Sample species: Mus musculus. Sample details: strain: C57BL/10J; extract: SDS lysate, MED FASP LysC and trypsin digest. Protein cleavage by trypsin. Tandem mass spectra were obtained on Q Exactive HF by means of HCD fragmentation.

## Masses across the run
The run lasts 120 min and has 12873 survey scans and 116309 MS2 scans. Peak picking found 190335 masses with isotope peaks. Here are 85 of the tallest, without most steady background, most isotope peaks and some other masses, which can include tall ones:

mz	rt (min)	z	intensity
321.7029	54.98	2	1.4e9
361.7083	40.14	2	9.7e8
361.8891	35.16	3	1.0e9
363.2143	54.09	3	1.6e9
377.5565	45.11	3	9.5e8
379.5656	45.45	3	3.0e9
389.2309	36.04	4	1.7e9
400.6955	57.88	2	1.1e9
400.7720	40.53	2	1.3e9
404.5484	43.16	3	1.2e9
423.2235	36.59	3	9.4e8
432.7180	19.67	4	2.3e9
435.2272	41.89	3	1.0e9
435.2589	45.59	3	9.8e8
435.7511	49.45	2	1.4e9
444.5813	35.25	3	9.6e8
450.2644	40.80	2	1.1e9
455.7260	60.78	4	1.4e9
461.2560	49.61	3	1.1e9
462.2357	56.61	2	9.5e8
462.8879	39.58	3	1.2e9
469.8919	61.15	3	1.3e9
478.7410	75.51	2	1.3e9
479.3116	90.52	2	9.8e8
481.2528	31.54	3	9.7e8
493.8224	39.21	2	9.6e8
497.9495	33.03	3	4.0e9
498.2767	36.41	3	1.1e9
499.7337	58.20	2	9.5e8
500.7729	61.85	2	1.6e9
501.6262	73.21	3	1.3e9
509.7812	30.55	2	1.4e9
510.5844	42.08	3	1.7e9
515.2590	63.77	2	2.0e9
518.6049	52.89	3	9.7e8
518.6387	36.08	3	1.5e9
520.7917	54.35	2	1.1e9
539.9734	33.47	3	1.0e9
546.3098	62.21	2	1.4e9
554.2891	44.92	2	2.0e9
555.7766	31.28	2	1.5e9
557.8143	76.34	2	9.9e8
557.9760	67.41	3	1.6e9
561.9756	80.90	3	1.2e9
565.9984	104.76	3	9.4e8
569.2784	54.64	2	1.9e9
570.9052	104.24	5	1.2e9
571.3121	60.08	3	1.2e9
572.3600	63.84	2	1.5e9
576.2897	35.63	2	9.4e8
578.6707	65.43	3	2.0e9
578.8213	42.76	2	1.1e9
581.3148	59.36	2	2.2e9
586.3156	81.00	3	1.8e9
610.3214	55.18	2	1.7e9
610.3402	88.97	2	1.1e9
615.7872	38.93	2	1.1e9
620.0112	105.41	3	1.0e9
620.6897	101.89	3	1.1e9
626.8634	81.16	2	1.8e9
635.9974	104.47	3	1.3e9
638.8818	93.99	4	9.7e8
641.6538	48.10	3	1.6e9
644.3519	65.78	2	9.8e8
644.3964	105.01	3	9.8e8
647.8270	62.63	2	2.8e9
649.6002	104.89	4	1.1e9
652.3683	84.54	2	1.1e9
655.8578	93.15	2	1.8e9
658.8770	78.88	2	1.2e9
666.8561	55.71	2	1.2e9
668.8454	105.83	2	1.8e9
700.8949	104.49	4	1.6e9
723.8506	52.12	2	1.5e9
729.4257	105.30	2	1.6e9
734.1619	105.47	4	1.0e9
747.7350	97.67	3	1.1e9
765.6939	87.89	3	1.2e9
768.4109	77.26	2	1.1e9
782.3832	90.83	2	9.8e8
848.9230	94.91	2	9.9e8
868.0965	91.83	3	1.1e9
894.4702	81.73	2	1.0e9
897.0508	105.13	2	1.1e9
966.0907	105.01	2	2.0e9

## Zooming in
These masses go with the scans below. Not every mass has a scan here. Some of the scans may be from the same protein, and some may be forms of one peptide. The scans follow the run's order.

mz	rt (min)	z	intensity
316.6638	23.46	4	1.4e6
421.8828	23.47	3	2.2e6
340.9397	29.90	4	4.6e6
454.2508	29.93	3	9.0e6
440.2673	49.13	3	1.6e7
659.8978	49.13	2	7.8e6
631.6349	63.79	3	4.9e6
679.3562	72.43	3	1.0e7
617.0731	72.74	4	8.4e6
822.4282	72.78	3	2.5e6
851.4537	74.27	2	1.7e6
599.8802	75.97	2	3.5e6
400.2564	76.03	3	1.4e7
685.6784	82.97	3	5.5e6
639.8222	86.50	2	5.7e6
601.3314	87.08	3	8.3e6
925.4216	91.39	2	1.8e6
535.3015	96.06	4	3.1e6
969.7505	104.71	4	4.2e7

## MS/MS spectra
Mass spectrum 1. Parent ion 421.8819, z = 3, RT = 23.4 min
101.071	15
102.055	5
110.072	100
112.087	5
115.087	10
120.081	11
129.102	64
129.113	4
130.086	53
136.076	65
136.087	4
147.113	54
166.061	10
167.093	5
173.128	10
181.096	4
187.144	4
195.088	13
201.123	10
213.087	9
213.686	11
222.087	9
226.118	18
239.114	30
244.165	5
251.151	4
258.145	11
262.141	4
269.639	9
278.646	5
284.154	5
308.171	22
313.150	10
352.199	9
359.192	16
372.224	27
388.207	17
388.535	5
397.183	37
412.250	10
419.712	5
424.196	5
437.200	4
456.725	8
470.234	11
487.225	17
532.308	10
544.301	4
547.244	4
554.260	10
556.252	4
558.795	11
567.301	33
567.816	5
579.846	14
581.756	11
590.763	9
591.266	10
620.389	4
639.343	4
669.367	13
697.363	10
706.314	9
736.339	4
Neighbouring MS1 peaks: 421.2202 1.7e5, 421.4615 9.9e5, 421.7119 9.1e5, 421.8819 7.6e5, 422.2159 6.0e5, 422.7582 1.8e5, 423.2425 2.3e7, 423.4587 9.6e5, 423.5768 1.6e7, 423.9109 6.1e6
Annotated peaks:
147.113  y1 +K
262.141  y2 +D
359.192  y3 +P
313.150  y5²⁺ +HE
456.725  y8²⁺ +SLS
239.114  b2 +TH
352.199  b3 +L
639.343  b6 +SLS
129.102  y1-H2O
130.086  y1-NH3
102.055  E immonium
110.072  H immonium
Top hit: THLSLSHEPDK
Confidence: firm, 99%
Source protein: Monofunctional C1-tetrahydrofolate synthase, mitochondrial (Mthfd1l, Q3V3R1)

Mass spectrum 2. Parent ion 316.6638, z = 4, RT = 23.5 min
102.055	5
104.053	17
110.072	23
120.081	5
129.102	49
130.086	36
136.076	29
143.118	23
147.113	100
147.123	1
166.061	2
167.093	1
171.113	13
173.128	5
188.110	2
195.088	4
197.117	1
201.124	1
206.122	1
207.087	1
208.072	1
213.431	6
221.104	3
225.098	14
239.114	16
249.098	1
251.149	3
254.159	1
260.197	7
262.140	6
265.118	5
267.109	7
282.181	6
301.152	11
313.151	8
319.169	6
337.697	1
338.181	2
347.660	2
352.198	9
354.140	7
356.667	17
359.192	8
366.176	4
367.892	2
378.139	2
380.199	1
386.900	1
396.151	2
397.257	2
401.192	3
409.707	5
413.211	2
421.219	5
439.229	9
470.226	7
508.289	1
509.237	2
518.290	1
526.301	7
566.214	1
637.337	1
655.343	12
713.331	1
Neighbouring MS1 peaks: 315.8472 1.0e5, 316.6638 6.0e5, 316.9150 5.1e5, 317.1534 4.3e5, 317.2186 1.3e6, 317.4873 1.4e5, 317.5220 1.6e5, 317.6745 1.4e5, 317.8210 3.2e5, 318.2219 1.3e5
The same neutral mass as scan 1, at another charge and at about the same time. The peaks in common include scan 1's b2, b3, y1, y2, y3 and y5²⁺.
Annotated peaks:
147.113  y1 +K
262.140  y2 +D
359.192  y3 +P
313.151  y5²⁺ +HE
356.667  y6²⁺ +S
413.211  y7²⁺ +L
239.114  b2 +TH
352.198  b3 +L
439.229  b4 +S
129.102  y1-H2O
130.086  y1-NH3
470.226  y4-H2O
347.660  y6-H2O²⁺
221.104  b2-H2O
421.219  b4-H2O
173.128  internal-LS-CO
201.124  internal-LS
207.087  internal-SH-H2O
225.098  internal-SH
249.098  internal-HE-H2O
251.149  internal-HL
267.109  internal-HE
338.181  internal-HLS
354.140  internal-SHE
102.055  E immonium
110.072  H immonium
Top hit: THLSLSHEPDK
Confidence: firm, 99%
Source protein: Monofunctional C1-tetrahydrofolate synthase, mitochondrial (Mthfd1l, Q3V3R1)

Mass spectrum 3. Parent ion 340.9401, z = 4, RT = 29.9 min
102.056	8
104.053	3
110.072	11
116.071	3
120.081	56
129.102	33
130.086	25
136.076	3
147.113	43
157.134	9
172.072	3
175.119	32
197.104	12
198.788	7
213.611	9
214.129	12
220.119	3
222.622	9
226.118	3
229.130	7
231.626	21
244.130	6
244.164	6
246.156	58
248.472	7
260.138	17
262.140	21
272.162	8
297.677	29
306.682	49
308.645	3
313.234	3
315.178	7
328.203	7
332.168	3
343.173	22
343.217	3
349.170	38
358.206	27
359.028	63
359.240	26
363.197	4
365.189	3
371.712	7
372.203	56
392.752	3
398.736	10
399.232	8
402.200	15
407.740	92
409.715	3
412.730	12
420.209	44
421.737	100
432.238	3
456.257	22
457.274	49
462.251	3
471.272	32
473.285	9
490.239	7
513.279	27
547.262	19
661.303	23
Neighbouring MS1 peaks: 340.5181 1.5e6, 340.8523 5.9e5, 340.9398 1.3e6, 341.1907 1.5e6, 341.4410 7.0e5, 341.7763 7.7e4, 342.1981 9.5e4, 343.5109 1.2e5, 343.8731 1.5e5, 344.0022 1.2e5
Annotated peaks:
147.113  y1 +K
262.140  y2 +D
349.170  y3 +S
420.209  y4 +A
399.232  b3 +ERL
456.257  b4 +G
306.682  b5²⁺ +R
372.203  b6²⁺ +M
248.472  b6³⁺
421.737  b7²⁺ +V
471.272  b8²⁺ +V
129.102  y1-H2O
130.086  y1-NH3
244.130  y2-H2O
402.200  y4-H2O
220.119  b4-NH3²⁺
297.677  b5-H2O²⁺
363.197  b6-H2O²⁺
412.730  b7-H2O²⁺
102.056  a1
214.129  internal-GR
104.053  M immonium
Top hit: ERLGRMVVASDK
Confidence: firm, 99%
Source protein: Monofunctional C1-tetrahydrofolate synthase, mitochondrial (Mthfd1l, Q3V3R1)

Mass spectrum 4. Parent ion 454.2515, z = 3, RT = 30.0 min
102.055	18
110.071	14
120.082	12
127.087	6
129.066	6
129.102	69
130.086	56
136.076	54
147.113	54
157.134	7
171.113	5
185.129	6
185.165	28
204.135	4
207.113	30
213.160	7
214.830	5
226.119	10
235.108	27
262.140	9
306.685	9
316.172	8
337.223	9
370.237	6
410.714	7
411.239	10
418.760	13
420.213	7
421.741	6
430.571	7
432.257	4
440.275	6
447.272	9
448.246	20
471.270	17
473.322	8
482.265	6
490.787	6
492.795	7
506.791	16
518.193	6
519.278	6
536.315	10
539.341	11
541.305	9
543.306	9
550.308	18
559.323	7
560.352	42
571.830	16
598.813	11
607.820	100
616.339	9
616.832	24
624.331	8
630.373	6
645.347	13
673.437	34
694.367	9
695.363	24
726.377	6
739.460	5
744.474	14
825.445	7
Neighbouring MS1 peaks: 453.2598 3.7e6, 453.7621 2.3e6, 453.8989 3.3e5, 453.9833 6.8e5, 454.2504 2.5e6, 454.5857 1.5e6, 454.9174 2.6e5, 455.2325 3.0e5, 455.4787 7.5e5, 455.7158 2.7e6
Same neutral mass as scan 3, in a different charge state and at about the same time. Shared peaks include scan 3's b5²⁺, b7²⁺, b8²⁺, y1, y2 and y4.
Annotated peaks:
147.113  y1 +K
262.140  y2 +D
420.213  y4 +AS
519.278  y5 +V
411.239  y11³⁺
306.685  b5²⁺
421.741  b7²⁺ +MV
471.270  b8²⁺ +V
506.791  b9²⁺ +A
550.308  b10²⁺ +S
607.820  b11²⁺ +D
129.102  y1-H2O
130.086  y1-NH3
726.377  b6-NH3
825.445  b7-NH3
541.305  b10-H2O²⁺
598.813  b11-H2O²⁺
102.055  a1
448.246  prec-H2O³⁺
Top hit: ERLGRMVVASDK
Confidence: firm, 99%
Source protein: Monofunctional C1-tetrahydrofolate synthase, mitochondrial (Mthfd1l, Q3V3R1)

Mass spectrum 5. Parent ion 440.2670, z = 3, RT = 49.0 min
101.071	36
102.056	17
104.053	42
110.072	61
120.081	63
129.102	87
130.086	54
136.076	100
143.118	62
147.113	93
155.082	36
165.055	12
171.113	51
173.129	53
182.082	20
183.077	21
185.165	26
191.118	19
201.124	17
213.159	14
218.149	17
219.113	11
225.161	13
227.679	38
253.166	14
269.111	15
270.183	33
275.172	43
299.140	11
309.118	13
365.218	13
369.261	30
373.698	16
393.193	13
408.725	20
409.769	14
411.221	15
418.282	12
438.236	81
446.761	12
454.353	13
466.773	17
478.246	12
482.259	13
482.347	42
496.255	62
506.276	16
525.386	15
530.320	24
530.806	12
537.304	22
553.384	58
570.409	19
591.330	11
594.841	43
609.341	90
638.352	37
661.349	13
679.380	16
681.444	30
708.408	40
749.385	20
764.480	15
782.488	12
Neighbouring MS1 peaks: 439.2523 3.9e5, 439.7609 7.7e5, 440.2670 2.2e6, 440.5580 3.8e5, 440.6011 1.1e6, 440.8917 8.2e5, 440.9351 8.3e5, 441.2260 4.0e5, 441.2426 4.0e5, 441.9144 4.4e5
Annotated peaks:
147.113  y1 +K
218.149  y2 +A
275.172  y3 +G
438.236  y4 +Y
537.304  y5 +V
638.352  y6 +T
369.261  b3 +IRV
482.347  b4 +I
553.384  b5 +A
681.444  b6 +Q
782.488  b7 +T
129.102  y1-H2O
130.086  y1-NH3
201.124  y2-NH3
749.385  y7-NH3
594.841  y11-NH3²⁺
253.166  b2-NH3
764.480  b7-H2O
454.353  a4
525.386  a5
101.071  Q immonium
136.076  Y immonium
Top hit: IRVIAQTVYGAK
Confidence: firm, 99%
Source protein: Monofunctional C1-tetrahydrofolate synthase, mitochondrial (Mthfd1l, Q3V3R1)

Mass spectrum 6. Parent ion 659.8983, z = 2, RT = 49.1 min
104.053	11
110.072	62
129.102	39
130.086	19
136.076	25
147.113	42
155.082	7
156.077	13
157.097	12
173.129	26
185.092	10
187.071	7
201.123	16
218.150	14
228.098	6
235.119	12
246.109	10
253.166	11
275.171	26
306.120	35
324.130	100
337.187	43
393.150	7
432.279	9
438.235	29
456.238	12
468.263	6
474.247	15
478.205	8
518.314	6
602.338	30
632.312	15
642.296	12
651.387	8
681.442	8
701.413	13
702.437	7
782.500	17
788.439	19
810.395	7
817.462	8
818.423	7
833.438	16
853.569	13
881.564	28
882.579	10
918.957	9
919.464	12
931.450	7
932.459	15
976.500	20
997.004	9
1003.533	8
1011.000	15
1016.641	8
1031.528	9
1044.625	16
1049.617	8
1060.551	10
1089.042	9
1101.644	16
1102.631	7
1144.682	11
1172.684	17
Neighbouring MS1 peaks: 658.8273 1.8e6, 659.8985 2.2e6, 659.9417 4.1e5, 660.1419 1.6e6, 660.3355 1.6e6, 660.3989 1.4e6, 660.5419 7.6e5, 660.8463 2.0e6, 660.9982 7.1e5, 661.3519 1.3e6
Same neutral mass as scan 5, in a different charge state and at about the same time. Shared peaks include that scan's b6, b7, y1, y2, y3 and y4.
Annotated peaks:
147.113  y1 +K
218.150  y2 +A
275.171  y3 +G
438.235  y4 +Y
1049.617  y10
681.442  b6
782.500  b7 +T
881.564  b8 +V
1044.625  b9 +Y
1101.644  b10 +G
1172.684  b11 +A
129.102  y1-H2O
130.086  y1-NH3
201.123  y2-NH3
253.166  b2-NH3
432.279  b8-H2O²⁺
853.569  a8
1144.682  a11
651.387  prec-NH3²⁺
136.076  Y immonium
Top hit: IRVIAQTVYGAK
Confidence: firm, 99%
Source protein: Monofunctional C1-tetrahydrofolate synthase, mitochondrial (Mthfd1l, Q3V3R1)

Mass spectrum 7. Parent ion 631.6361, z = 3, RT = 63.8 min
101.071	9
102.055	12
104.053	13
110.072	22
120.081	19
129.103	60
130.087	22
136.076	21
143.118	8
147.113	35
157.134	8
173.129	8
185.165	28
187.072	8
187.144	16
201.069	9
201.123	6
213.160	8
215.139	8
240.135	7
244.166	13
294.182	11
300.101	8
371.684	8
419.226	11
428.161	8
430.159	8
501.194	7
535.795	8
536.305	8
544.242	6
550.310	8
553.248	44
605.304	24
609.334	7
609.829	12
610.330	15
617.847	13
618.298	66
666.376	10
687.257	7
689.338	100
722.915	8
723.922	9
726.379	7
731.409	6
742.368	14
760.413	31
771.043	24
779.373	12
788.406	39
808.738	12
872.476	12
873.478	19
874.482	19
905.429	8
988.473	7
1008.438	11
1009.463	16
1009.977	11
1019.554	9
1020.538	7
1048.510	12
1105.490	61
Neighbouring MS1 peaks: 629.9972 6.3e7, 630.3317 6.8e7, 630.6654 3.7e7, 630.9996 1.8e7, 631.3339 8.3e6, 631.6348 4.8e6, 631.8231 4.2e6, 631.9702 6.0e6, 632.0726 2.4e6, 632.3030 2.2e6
Annotated peaks:
147.113  y1 +K
419.226  y5
605.304  y6 +W
742.368  y7 +H
371.684  y7²⁺
905.429  y8 +Y
1008.438  y9 +C
1105.490  y10 +P
553.248  y10²⁺
618.298  b6
689.338  b7 +A
788.406  b8 +V
988.473  b10 +PC
129.103  y1-H2O
130.087  y1-NH3
544.242  y10-H2O²⁺
760.413  a8
187.072  internal-DA
201.069  internal-PC
501.194  internal-PCYH
110.072  H immonium
120.081  F immonium
136.076  Y immonium
Top hit: RAGAFDAVPCYHWSAGGK
Confidence: firm, 99%
Source protein: Monofunctional C1-tetrahydrofolate synthase, mitochondrial (Mthfd1l, Q3V3R1)

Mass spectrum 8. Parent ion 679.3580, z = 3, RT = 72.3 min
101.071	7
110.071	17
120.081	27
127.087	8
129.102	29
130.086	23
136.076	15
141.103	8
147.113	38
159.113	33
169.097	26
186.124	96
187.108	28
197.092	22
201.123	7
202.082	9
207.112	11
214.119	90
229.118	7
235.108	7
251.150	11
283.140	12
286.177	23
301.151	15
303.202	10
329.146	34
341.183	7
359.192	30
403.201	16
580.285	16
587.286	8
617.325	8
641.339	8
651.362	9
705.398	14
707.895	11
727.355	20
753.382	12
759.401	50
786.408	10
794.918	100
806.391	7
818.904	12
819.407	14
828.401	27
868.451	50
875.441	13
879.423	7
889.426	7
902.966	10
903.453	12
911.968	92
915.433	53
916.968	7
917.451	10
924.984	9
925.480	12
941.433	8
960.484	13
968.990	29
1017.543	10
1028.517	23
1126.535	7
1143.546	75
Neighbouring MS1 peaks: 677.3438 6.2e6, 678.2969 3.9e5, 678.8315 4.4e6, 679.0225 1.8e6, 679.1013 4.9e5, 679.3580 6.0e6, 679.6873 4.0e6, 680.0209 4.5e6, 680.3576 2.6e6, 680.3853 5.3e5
Annotated peaks:
147.113  y1 +K
303.202  y3 +GV
705.398  y7
1017.543  y10 +PSQ
707.895  y13²⁺ +LRQ
759.401  y14²⁺ +C
794.918  y15²⁺ +A
868.451  y16²⁺ +F
911.968  y17²⁺ +S
968.990  y18²⁺ +N
214.119  b2 +VN
301.151  b3 +S
129.102  y1-H2O
130.086  y1-NH3
286.177  y3-NH3
903.453  y9-NH3
786.408  y15-NH3²⁺
902.966  y17-H2O²⁺
960.484  y18-NH3²⁺
197.092  b2-NH3
283.140  b3-H2O
186.124  a2
202.082  internal-NS
207.112  internal-SF-CO
235.108  internal-SF
403.201  internal-GPTF
101.071  Q immonium
120.081  F immonium
Top hit: VNSFACLRQPSQGPTFGVK
Confidence: good, 90%
Source protein: Monofunctional C1-tetrahydrofolate synthase, mitochondrial (Mthfd1l, Q3V3R1)
Looks chimeric with: NVDLSTFYQNR, 2+, precursor 678.83. Ions: b3 329.146, y4 580.285, y5 727.355, y6 828.401, y7 915.433, y8 1028.517, y9 1143.546

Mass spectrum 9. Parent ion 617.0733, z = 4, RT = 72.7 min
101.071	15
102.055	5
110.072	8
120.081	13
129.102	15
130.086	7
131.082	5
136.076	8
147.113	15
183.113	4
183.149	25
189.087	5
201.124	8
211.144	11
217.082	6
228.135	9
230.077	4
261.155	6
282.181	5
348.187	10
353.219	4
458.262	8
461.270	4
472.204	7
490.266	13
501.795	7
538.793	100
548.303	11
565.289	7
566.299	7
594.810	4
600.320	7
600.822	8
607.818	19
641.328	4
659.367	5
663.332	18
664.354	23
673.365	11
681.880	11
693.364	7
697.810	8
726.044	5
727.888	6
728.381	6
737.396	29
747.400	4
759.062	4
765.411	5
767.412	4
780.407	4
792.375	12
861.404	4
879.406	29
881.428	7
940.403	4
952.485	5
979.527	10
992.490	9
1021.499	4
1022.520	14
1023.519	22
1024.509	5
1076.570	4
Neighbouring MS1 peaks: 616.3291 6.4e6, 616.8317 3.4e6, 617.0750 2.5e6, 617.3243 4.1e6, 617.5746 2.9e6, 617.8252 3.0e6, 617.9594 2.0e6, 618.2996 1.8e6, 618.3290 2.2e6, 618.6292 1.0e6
Annotated peaks:
147.113  y1 +K
261.155  y2 +N
131.082  y2²⁺
348.187  y3 +S
461.270  y4 +L
548.303  y5 +S
663.332  y6 +D
792.375  y7 +E
879.406  y8 +S
992.490  y9 +I
228.135  b2 +IN
472.204  b4 +ED
566.299  b10²⁺
673.365  b12²⁺ +TL
737.396  b13²⁺ +Q
129.102  y1-H2O
130.086  y1-NH3
607.818  b11-H2O²⁺
664.354  b12-H2O²⁺
101.071  Q immonium
102.055  E immonium
110.072  H immonium
Top hit: INEDPRVHGLTLQISEDSLSNK
Confidence: firm, 99%
Source protein: Monofunctional C1-tetrahydrofolate synthase, mitochondrial (Mthfd1l, Q3V3R1)

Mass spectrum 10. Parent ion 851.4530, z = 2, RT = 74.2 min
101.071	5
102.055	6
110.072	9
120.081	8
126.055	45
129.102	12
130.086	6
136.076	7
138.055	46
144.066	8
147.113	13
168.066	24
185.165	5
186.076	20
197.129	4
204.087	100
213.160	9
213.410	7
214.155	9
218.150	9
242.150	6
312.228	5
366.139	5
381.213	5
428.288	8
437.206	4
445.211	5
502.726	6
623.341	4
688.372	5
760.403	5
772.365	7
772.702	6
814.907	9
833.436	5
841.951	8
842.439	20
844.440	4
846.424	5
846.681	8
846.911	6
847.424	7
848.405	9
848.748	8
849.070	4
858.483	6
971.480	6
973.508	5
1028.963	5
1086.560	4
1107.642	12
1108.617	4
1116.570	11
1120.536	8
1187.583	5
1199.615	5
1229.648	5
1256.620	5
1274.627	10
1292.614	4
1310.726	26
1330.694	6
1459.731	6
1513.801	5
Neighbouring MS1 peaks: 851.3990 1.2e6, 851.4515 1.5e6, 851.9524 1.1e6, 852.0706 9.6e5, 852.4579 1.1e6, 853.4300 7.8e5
Annotated peaks:
147.113  y1 +K
218.150  y2 +A
428.288  y4 +PL
213.160  b2 +LV
1187.583  b11
1274.627  b12 +S
129.102  y1-H2O
130.086  y1-NH3
1256.620  b12-H2O
185.165  a2
102.055  E immonium
120.081  F immonium
Top hit: LVRGDAPECFVSPLAK
Confidence: good, 90%
Could also be: QLETIDQLHLEYAK selected as M+1 - speculative, 5%
Source protein: Monofunctional C1-tetrahydrofolate synthase, mitochondrial (Mthfd1l, Q3V3R1)

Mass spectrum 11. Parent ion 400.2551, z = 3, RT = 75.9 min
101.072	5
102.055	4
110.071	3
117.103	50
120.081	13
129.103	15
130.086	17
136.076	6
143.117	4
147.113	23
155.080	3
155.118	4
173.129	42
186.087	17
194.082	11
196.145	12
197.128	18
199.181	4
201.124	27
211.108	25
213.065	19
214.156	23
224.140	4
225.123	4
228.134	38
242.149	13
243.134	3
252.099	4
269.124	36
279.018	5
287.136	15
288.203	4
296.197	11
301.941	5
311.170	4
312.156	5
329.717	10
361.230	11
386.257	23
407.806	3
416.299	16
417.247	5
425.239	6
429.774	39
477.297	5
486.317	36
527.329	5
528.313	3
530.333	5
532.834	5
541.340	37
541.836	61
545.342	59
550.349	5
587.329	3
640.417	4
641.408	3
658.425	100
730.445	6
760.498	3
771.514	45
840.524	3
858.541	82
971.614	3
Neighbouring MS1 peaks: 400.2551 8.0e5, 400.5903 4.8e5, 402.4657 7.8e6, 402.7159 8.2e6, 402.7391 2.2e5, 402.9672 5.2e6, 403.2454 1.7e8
Annotated peaks:
147.113  y1 +K
416.299  y3 +RL
545.342  y4 +E
658.425  y5 +L
329.717  y5²⁺
771.514  y6 +L
386.257  y6²⁺
858.541  y7 +S
429.774  y7²⁺
486.317  y8²⁺ +L
550.349  y9²⁺ +Q
228.134  b2 +VQ
541.340  b5 +LSL
129.103  y1-H2O
130.086  y1-NH3
527.329  y4-H2O
528.313  y4-NH3
640.417  y5-H2O
840.524  y7-H2O
541.836  y9-NH3²⁺
211.108  b2-NH3
173.129  internal-LS-CO
201.124  internal-LS
214.156  internal-QL-CO
225.123  internal-LE-H2O
242.149  internal-QL
243.134  internal-LE
101.072  Q immonium
102.055  E immonium
Top hit: VQLSLLERLK
Confidence: firm, 99%
Source protein: Monofunctional C1-tetrahydrofolate synthase, mitochondrial (Mthfd1l, Q3V3R1)

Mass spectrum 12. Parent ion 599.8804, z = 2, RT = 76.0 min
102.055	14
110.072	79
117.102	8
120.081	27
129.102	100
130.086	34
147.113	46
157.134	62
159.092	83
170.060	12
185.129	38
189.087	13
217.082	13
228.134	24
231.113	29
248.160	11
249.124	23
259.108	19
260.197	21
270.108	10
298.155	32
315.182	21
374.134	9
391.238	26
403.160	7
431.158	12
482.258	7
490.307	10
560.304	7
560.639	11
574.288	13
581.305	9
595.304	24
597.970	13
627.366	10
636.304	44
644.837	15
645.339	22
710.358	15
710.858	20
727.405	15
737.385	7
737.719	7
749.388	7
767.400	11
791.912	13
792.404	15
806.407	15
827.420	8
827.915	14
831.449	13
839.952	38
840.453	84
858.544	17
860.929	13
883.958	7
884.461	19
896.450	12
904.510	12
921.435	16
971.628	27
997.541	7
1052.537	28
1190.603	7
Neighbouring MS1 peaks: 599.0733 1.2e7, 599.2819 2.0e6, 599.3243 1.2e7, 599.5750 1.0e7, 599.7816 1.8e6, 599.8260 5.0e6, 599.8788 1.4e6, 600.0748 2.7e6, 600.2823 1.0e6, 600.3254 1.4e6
Same neutral mass as scan 11, at another charge and at about the same time. Shared peaks include that scan's b2, y1 and y7.
Annotated peaks:
147.113  y1 +K
260.197  y2 +L
858.544  y7
971.628  y8 +L
228.134  b2 +VQ
129.102  y1-H2O
130.086  y1-NH3
102.055  E immonium
Top hit: VQLSLLERLK
Confidence: good, 90%
Source protein: Monofunctional C1-tetrahydrofolate synthase, mitochondrial (Mthfd1l, Q3V3R1)

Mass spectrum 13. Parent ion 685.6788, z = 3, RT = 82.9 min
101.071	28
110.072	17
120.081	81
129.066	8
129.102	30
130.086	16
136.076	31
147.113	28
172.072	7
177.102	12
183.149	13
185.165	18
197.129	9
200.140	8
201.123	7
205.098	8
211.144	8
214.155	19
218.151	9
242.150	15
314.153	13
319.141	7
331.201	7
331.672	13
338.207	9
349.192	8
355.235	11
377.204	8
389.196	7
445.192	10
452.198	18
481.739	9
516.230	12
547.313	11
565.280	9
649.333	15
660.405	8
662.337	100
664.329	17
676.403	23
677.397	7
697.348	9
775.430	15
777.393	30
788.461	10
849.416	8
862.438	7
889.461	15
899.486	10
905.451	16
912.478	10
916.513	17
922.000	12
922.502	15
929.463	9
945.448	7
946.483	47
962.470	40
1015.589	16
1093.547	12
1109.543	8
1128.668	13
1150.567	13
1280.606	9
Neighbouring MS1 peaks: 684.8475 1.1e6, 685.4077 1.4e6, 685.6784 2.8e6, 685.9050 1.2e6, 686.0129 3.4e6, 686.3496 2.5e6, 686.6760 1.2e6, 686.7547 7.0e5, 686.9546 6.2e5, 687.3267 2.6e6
Annotated peaks:
147.113  y1 +K
218.151  y2 +A
349.192  y3 +M
452.198  y4 +C
565.280  y5 +I
662.337  y6 +P
331.672  y6²⁺
775.430  y7 +L
889.461  y8 +N
946.483  y9 +G
1093.547  y10 +F
1150.567  y11 +G
649.333  b5
777.393  b6 +Q
389.196  b6²⁺
905.451  b7 +Q
962.470  b8 +G
481.739  b8²⁺
1109.543  b9 +F
1280.606  b11 +GN
697.348  b12²⁺ +L
129.102  y1-H2O
130.086  y1-NH3
200.140  y2-H2O
929.463  y9-NH3
945.448  b8-NH3
201.123  a2
172.072  internal-GN
177.102  internal-GF-CO
183.149  internal-LP-CO
205.098  internal-GF
211.144  internal-LP
314.153  internal-PIC
319.141  internal-FGN
445.192  internal-PICM
516.230  internal-PICMA
101.071  Q immonium
120.081  F immonium
136.076  Y immonium
Top hit: IDRYTQQGFGNLPICMAK
Confidence: firm, 99%
Source protein: Monofunctional C1-tetrahydrofolate synthase, mitochondrial (Mthfd1l, Q3V3R1)
Looks chimeric with: QLLVQQLGLTEK, 2+, precursor 685.41. Ions: b2 242.150, b3 355.235, y3 377.204, y5 547.313, y8 916.513, y10 1128.668

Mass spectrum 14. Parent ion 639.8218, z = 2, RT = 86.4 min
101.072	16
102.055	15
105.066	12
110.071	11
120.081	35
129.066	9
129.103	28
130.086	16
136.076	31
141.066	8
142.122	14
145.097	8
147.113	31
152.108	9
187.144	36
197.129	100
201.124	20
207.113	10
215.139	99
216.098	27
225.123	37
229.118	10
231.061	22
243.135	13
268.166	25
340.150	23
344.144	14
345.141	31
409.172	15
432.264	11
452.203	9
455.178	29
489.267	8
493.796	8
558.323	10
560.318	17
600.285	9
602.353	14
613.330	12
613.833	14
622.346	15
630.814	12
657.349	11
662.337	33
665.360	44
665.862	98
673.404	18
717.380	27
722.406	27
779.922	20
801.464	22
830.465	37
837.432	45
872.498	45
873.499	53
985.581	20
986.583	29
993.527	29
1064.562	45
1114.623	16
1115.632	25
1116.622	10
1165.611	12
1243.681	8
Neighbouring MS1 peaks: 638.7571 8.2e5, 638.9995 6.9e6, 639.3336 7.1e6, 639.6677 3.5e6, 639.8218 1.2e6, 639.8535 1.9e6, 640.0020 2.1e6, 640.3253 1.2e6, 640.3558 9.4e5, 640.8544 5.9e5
Relative to scan 13, the neutral mass is about 776.39 Da lighter. Shared peaks include scan 13's y1, y4 and y6.
Annotated peaks:
147.113  y1 +K
452.203  y4 +CMA
662.337  y6 +PI
129.103  y1-H2O
130.086  y1-NH3
201.124  y2-NH3
600.285  b6-NH3
101.072  a1
630.814  prec-H2O²⁺
120.081  F immonium
Top hit: QGFGNLPICMAK
Confidence: good, 90%
Source protein: Monofunctional C1-tetrahydrofolate synthase, mitochondrial (Mthfd1l, Q3V3R1) (or a close relative)
Looks chimeric with: LTAYLDLNLDK, 2+, precursor 639.85. Ions: b2 215.139, y4 489.267, y5 602.353, y6 717.380, y7 830.465, y8 993.527, y9 1064.562, y10 1165.611

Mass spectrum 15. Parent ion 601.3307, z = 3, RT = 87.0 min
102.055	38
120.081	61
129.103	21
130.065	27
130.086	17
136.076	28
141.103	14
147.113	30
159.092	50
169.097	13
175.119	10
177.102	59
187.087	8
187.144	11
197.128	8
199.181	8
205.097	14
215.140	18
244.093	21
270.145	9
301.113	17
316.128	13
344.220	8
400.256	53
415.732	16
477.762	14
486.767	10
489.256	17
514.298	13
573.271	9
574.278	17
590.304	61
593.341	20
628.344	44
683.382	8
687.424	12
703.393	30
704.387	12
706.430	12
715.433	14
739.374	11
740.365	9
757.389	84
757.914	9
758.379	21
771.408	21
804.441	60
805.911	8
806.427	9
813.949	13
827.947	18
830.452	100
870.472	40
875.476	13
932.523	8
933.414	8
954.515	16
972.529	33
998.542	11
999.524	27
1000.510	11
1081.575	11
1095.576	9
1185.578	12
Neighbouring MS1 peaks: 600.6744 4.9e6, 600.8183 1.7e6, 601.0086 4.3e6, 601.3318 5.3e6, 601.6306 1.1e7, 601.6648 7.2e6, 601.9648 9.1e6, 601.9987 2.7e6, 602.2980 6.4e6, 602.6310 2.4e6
Annotated peaks:
175.119  y1 +R
489.256  y3 +WQ
590.304  y4 +T
703.393  y5 +I
804.441  y6 +T
875.476  y7 +A
972.529  y8 +P
486.767  y8²⁺
827.947  y14²⁺
715.433  b6
830.452  b7 +D
415.732  b7²⁺
998.542  b9 +PA
573.271  y4-NH3
954.515  y8-H2O
477.762  y8-H2O²⁺
1081.575  b10-H2O
805.911  b14-NH3²⁺
270.145  internal-PAT
120.081  F immonium
159.092  W immonium
Top hit: FARLNIDPATITWQR
Confidence: firm, 99%
Source protein: Monofunctional C1-tetrahydrofolate synthase, mitochondrial (Mthfd1l, Q3V3R1)
Looks chimeric with: GFNEGLWEIENNPGVK, 3+, precursor 601.63. Ions: y1 147.113, b2 205.097, y4 400.256, y5 514.298, y6 628.344, y7 757.389, y8 870.472, b8 933.414

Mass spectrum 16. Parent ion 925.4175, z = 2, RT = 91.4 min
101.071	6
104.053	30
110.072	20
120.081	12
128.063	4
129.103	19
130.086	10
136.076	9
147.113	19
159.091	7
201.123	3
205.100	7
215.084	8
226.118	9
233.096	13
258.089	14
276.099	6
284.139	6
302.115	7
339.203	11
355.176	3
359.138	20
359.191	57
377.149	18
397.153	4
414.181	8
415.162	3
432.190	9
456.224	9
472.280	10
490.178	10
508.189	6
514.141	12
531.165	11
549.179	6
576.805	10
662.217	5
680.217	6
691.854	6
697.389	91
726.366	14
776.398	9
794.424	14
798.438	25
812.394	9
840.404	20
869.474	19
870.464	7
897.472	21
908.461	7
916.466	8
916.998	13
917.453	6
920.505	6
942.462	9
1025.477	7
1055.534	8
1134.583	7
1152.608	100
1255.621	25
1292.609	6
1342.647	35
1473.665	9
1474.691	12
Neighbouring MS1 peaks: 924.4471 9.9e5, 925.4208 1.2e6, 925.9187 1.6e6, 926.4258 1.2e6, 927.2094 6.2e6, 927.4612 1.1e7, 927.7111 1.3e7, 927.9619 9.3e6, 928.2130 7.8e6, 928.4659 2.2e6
Annotated peaks:
147.113  y1 +K
359.191  y3 +PD
472.280  y4 +L
697.389  y6 +PQ
798.438  y7 +T
869.474  y8 +A
1152.608  y10 +PW
576.805  y10²⁺
1255.621  y11 +C
1342.647  y12 +S
1473.665  y13 +M
276.099  b3 +GSM
377.149  b4 +T
508.189  b5 +M
129.103  y1-H2O
130.086  y1-NH3
1134.583  y10-H2O
258.089  b3-H2O
359.138  b4-H2O
490.178  b5-H2O
680.217  b7-H2O
205.100  internal-MT-CO
215.084  internal-MT-H2O
226.118  internal-PQ
233.096  internal-MT
284.139  internal-PW
339.203  internal-PQL
355.176  internal-PWA
456.224  internal-PWAT
101.071  Q immonium
104.053  M immonium
159.091  W immonium
Top hit: GSMTMSCPWATPQLPDK
Confidence: firm, 99%
Source protein: Monofunctional C1-tetrahydrofolate synthase, mitochondrial (Mthfd1l, Q3V3R1)

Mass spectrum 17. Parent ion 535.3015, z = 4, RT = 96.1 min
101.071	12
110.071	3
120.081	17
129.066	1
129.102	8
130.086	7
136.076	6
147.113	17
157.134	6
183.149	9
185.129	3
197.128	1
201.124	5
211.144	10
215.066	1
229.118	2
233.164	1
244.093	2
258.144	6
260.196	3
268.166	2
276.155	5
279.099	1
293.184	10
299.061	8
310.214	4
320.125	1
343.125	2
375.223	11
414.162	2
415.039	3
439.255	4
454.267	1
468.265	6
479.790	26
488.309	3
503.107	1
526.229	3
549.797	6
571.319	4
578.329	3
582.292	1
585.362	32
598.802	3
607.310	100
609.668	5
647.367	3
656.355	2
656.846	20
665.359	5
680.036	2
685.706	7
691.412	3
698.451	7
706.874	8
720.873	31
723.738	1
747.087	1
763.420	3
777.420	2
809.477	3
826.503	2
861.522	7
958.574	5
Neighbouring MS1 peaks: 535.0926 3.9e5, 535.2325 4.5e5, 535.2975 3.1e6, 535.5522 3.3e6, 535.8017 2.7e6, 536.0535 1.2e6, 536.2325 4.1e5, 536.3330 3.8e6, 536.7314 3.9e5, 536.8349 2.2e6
Annotated peaks:
147.113  y1 +K
276.155  y2 +E
375.223  y3 +V
488.309  y4 +I
585.362  y5 +P
293.184  y5²⁺
698.451  y6 +L
826.503  y7 +Q
468.265  b7²⁺
549.797  b8²⁺ +Y
607.310  b9²⁺ +D
656.846  b10²⁺ +V
720.873  b11²⁺ +Q
777.420  b12²⁺ +L
129.102  y1-H2O
130.086  y1-NH3
258.144  y2-H2O
809.477  y7-NH3
598.802  b9-NH3²⁺
183.149  internal-LP-CO
201.124  internal-VE-CO
211.144  internal-LP
229.118  internal-VE
279.099  internal-YD
310.214  internal-PIV
439.255  internal-PIVE
101.071  Q immonium
120.081  F immonium
136.076  Y immonium
Top hit: RSRFQFLYDVQLPIVEK
Confidence: firm, 99%
Source protein: Monofunctional C1-tetrahydrofolate synthase, mitochondrial (Mthfd1l, Q3V3R1)

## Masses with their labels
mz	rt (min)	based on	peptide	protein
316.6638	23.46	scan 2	THLSLSHEPDK	Mthfd1l
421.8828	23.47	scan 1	THLSLSHEPDK	Mthfd1l
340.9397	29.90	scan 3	ERLGRMVVASDK	Mthfd1l
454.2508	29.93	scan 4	ERLGRMVVASDK	Mthfd1l
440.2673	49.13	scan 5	IRVIAQTVYGAK	Mthfd1l
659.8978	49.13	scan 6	IRVIAQTVYGAK	Mthfd1l
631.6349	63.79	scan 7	RAGAFDAVPCYHWSAGGK	Mthfd1l
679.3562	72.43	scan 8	VNSFACLRQPSQGPTFGVK	Mthfd1l
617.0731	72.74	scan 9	INEDPRVHGLTLQISEDSLSNK	Mthfd1l
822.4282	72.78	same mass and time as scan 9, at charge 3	INEDPRVHGLTLQISEDSLSNK	Mthfd1l
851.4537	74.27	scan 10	LVRGDAPECFVSPLAK	Mthfd1l
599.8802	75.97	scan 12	VQLSLLERLK	Mthfd1l
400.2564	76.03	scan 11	VQLSLLERLK	Mthfd1l
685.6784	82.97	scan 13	IDRYTQQGFGNLPICMAK	Mthfd1l
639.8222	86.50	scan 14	QGFGNLPICMAK	Mthfd1l (or a close relative)
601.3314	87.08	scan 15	FARLNIDPATITWQR	Mthfd1l
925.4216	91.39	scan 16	GSMTMSCPWATPQLPDK	Mthfd1l
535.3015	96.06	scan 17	RSRFQFLYDVQLPIVEK	Mthfd1l
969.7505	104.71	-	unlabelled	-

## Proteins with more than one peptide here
- Scans 1, 2, 3, 4, 5, 6, 7, 8, 9, 10, 11, 12, 13, 14, 15, 16 and 17: 13 peptides of Monofunctional C1-tetrahydrofolate synthase, mitochondrial (Mthfd1l, Q3V3R1). These scans cover residues 146-167, 189-204, 243-259, 397-406, 445-463, 560-574, 626-637, 818-835, 851-879 and 891-919 of its 977 residues. 1 of the peptides could also come from a close relative.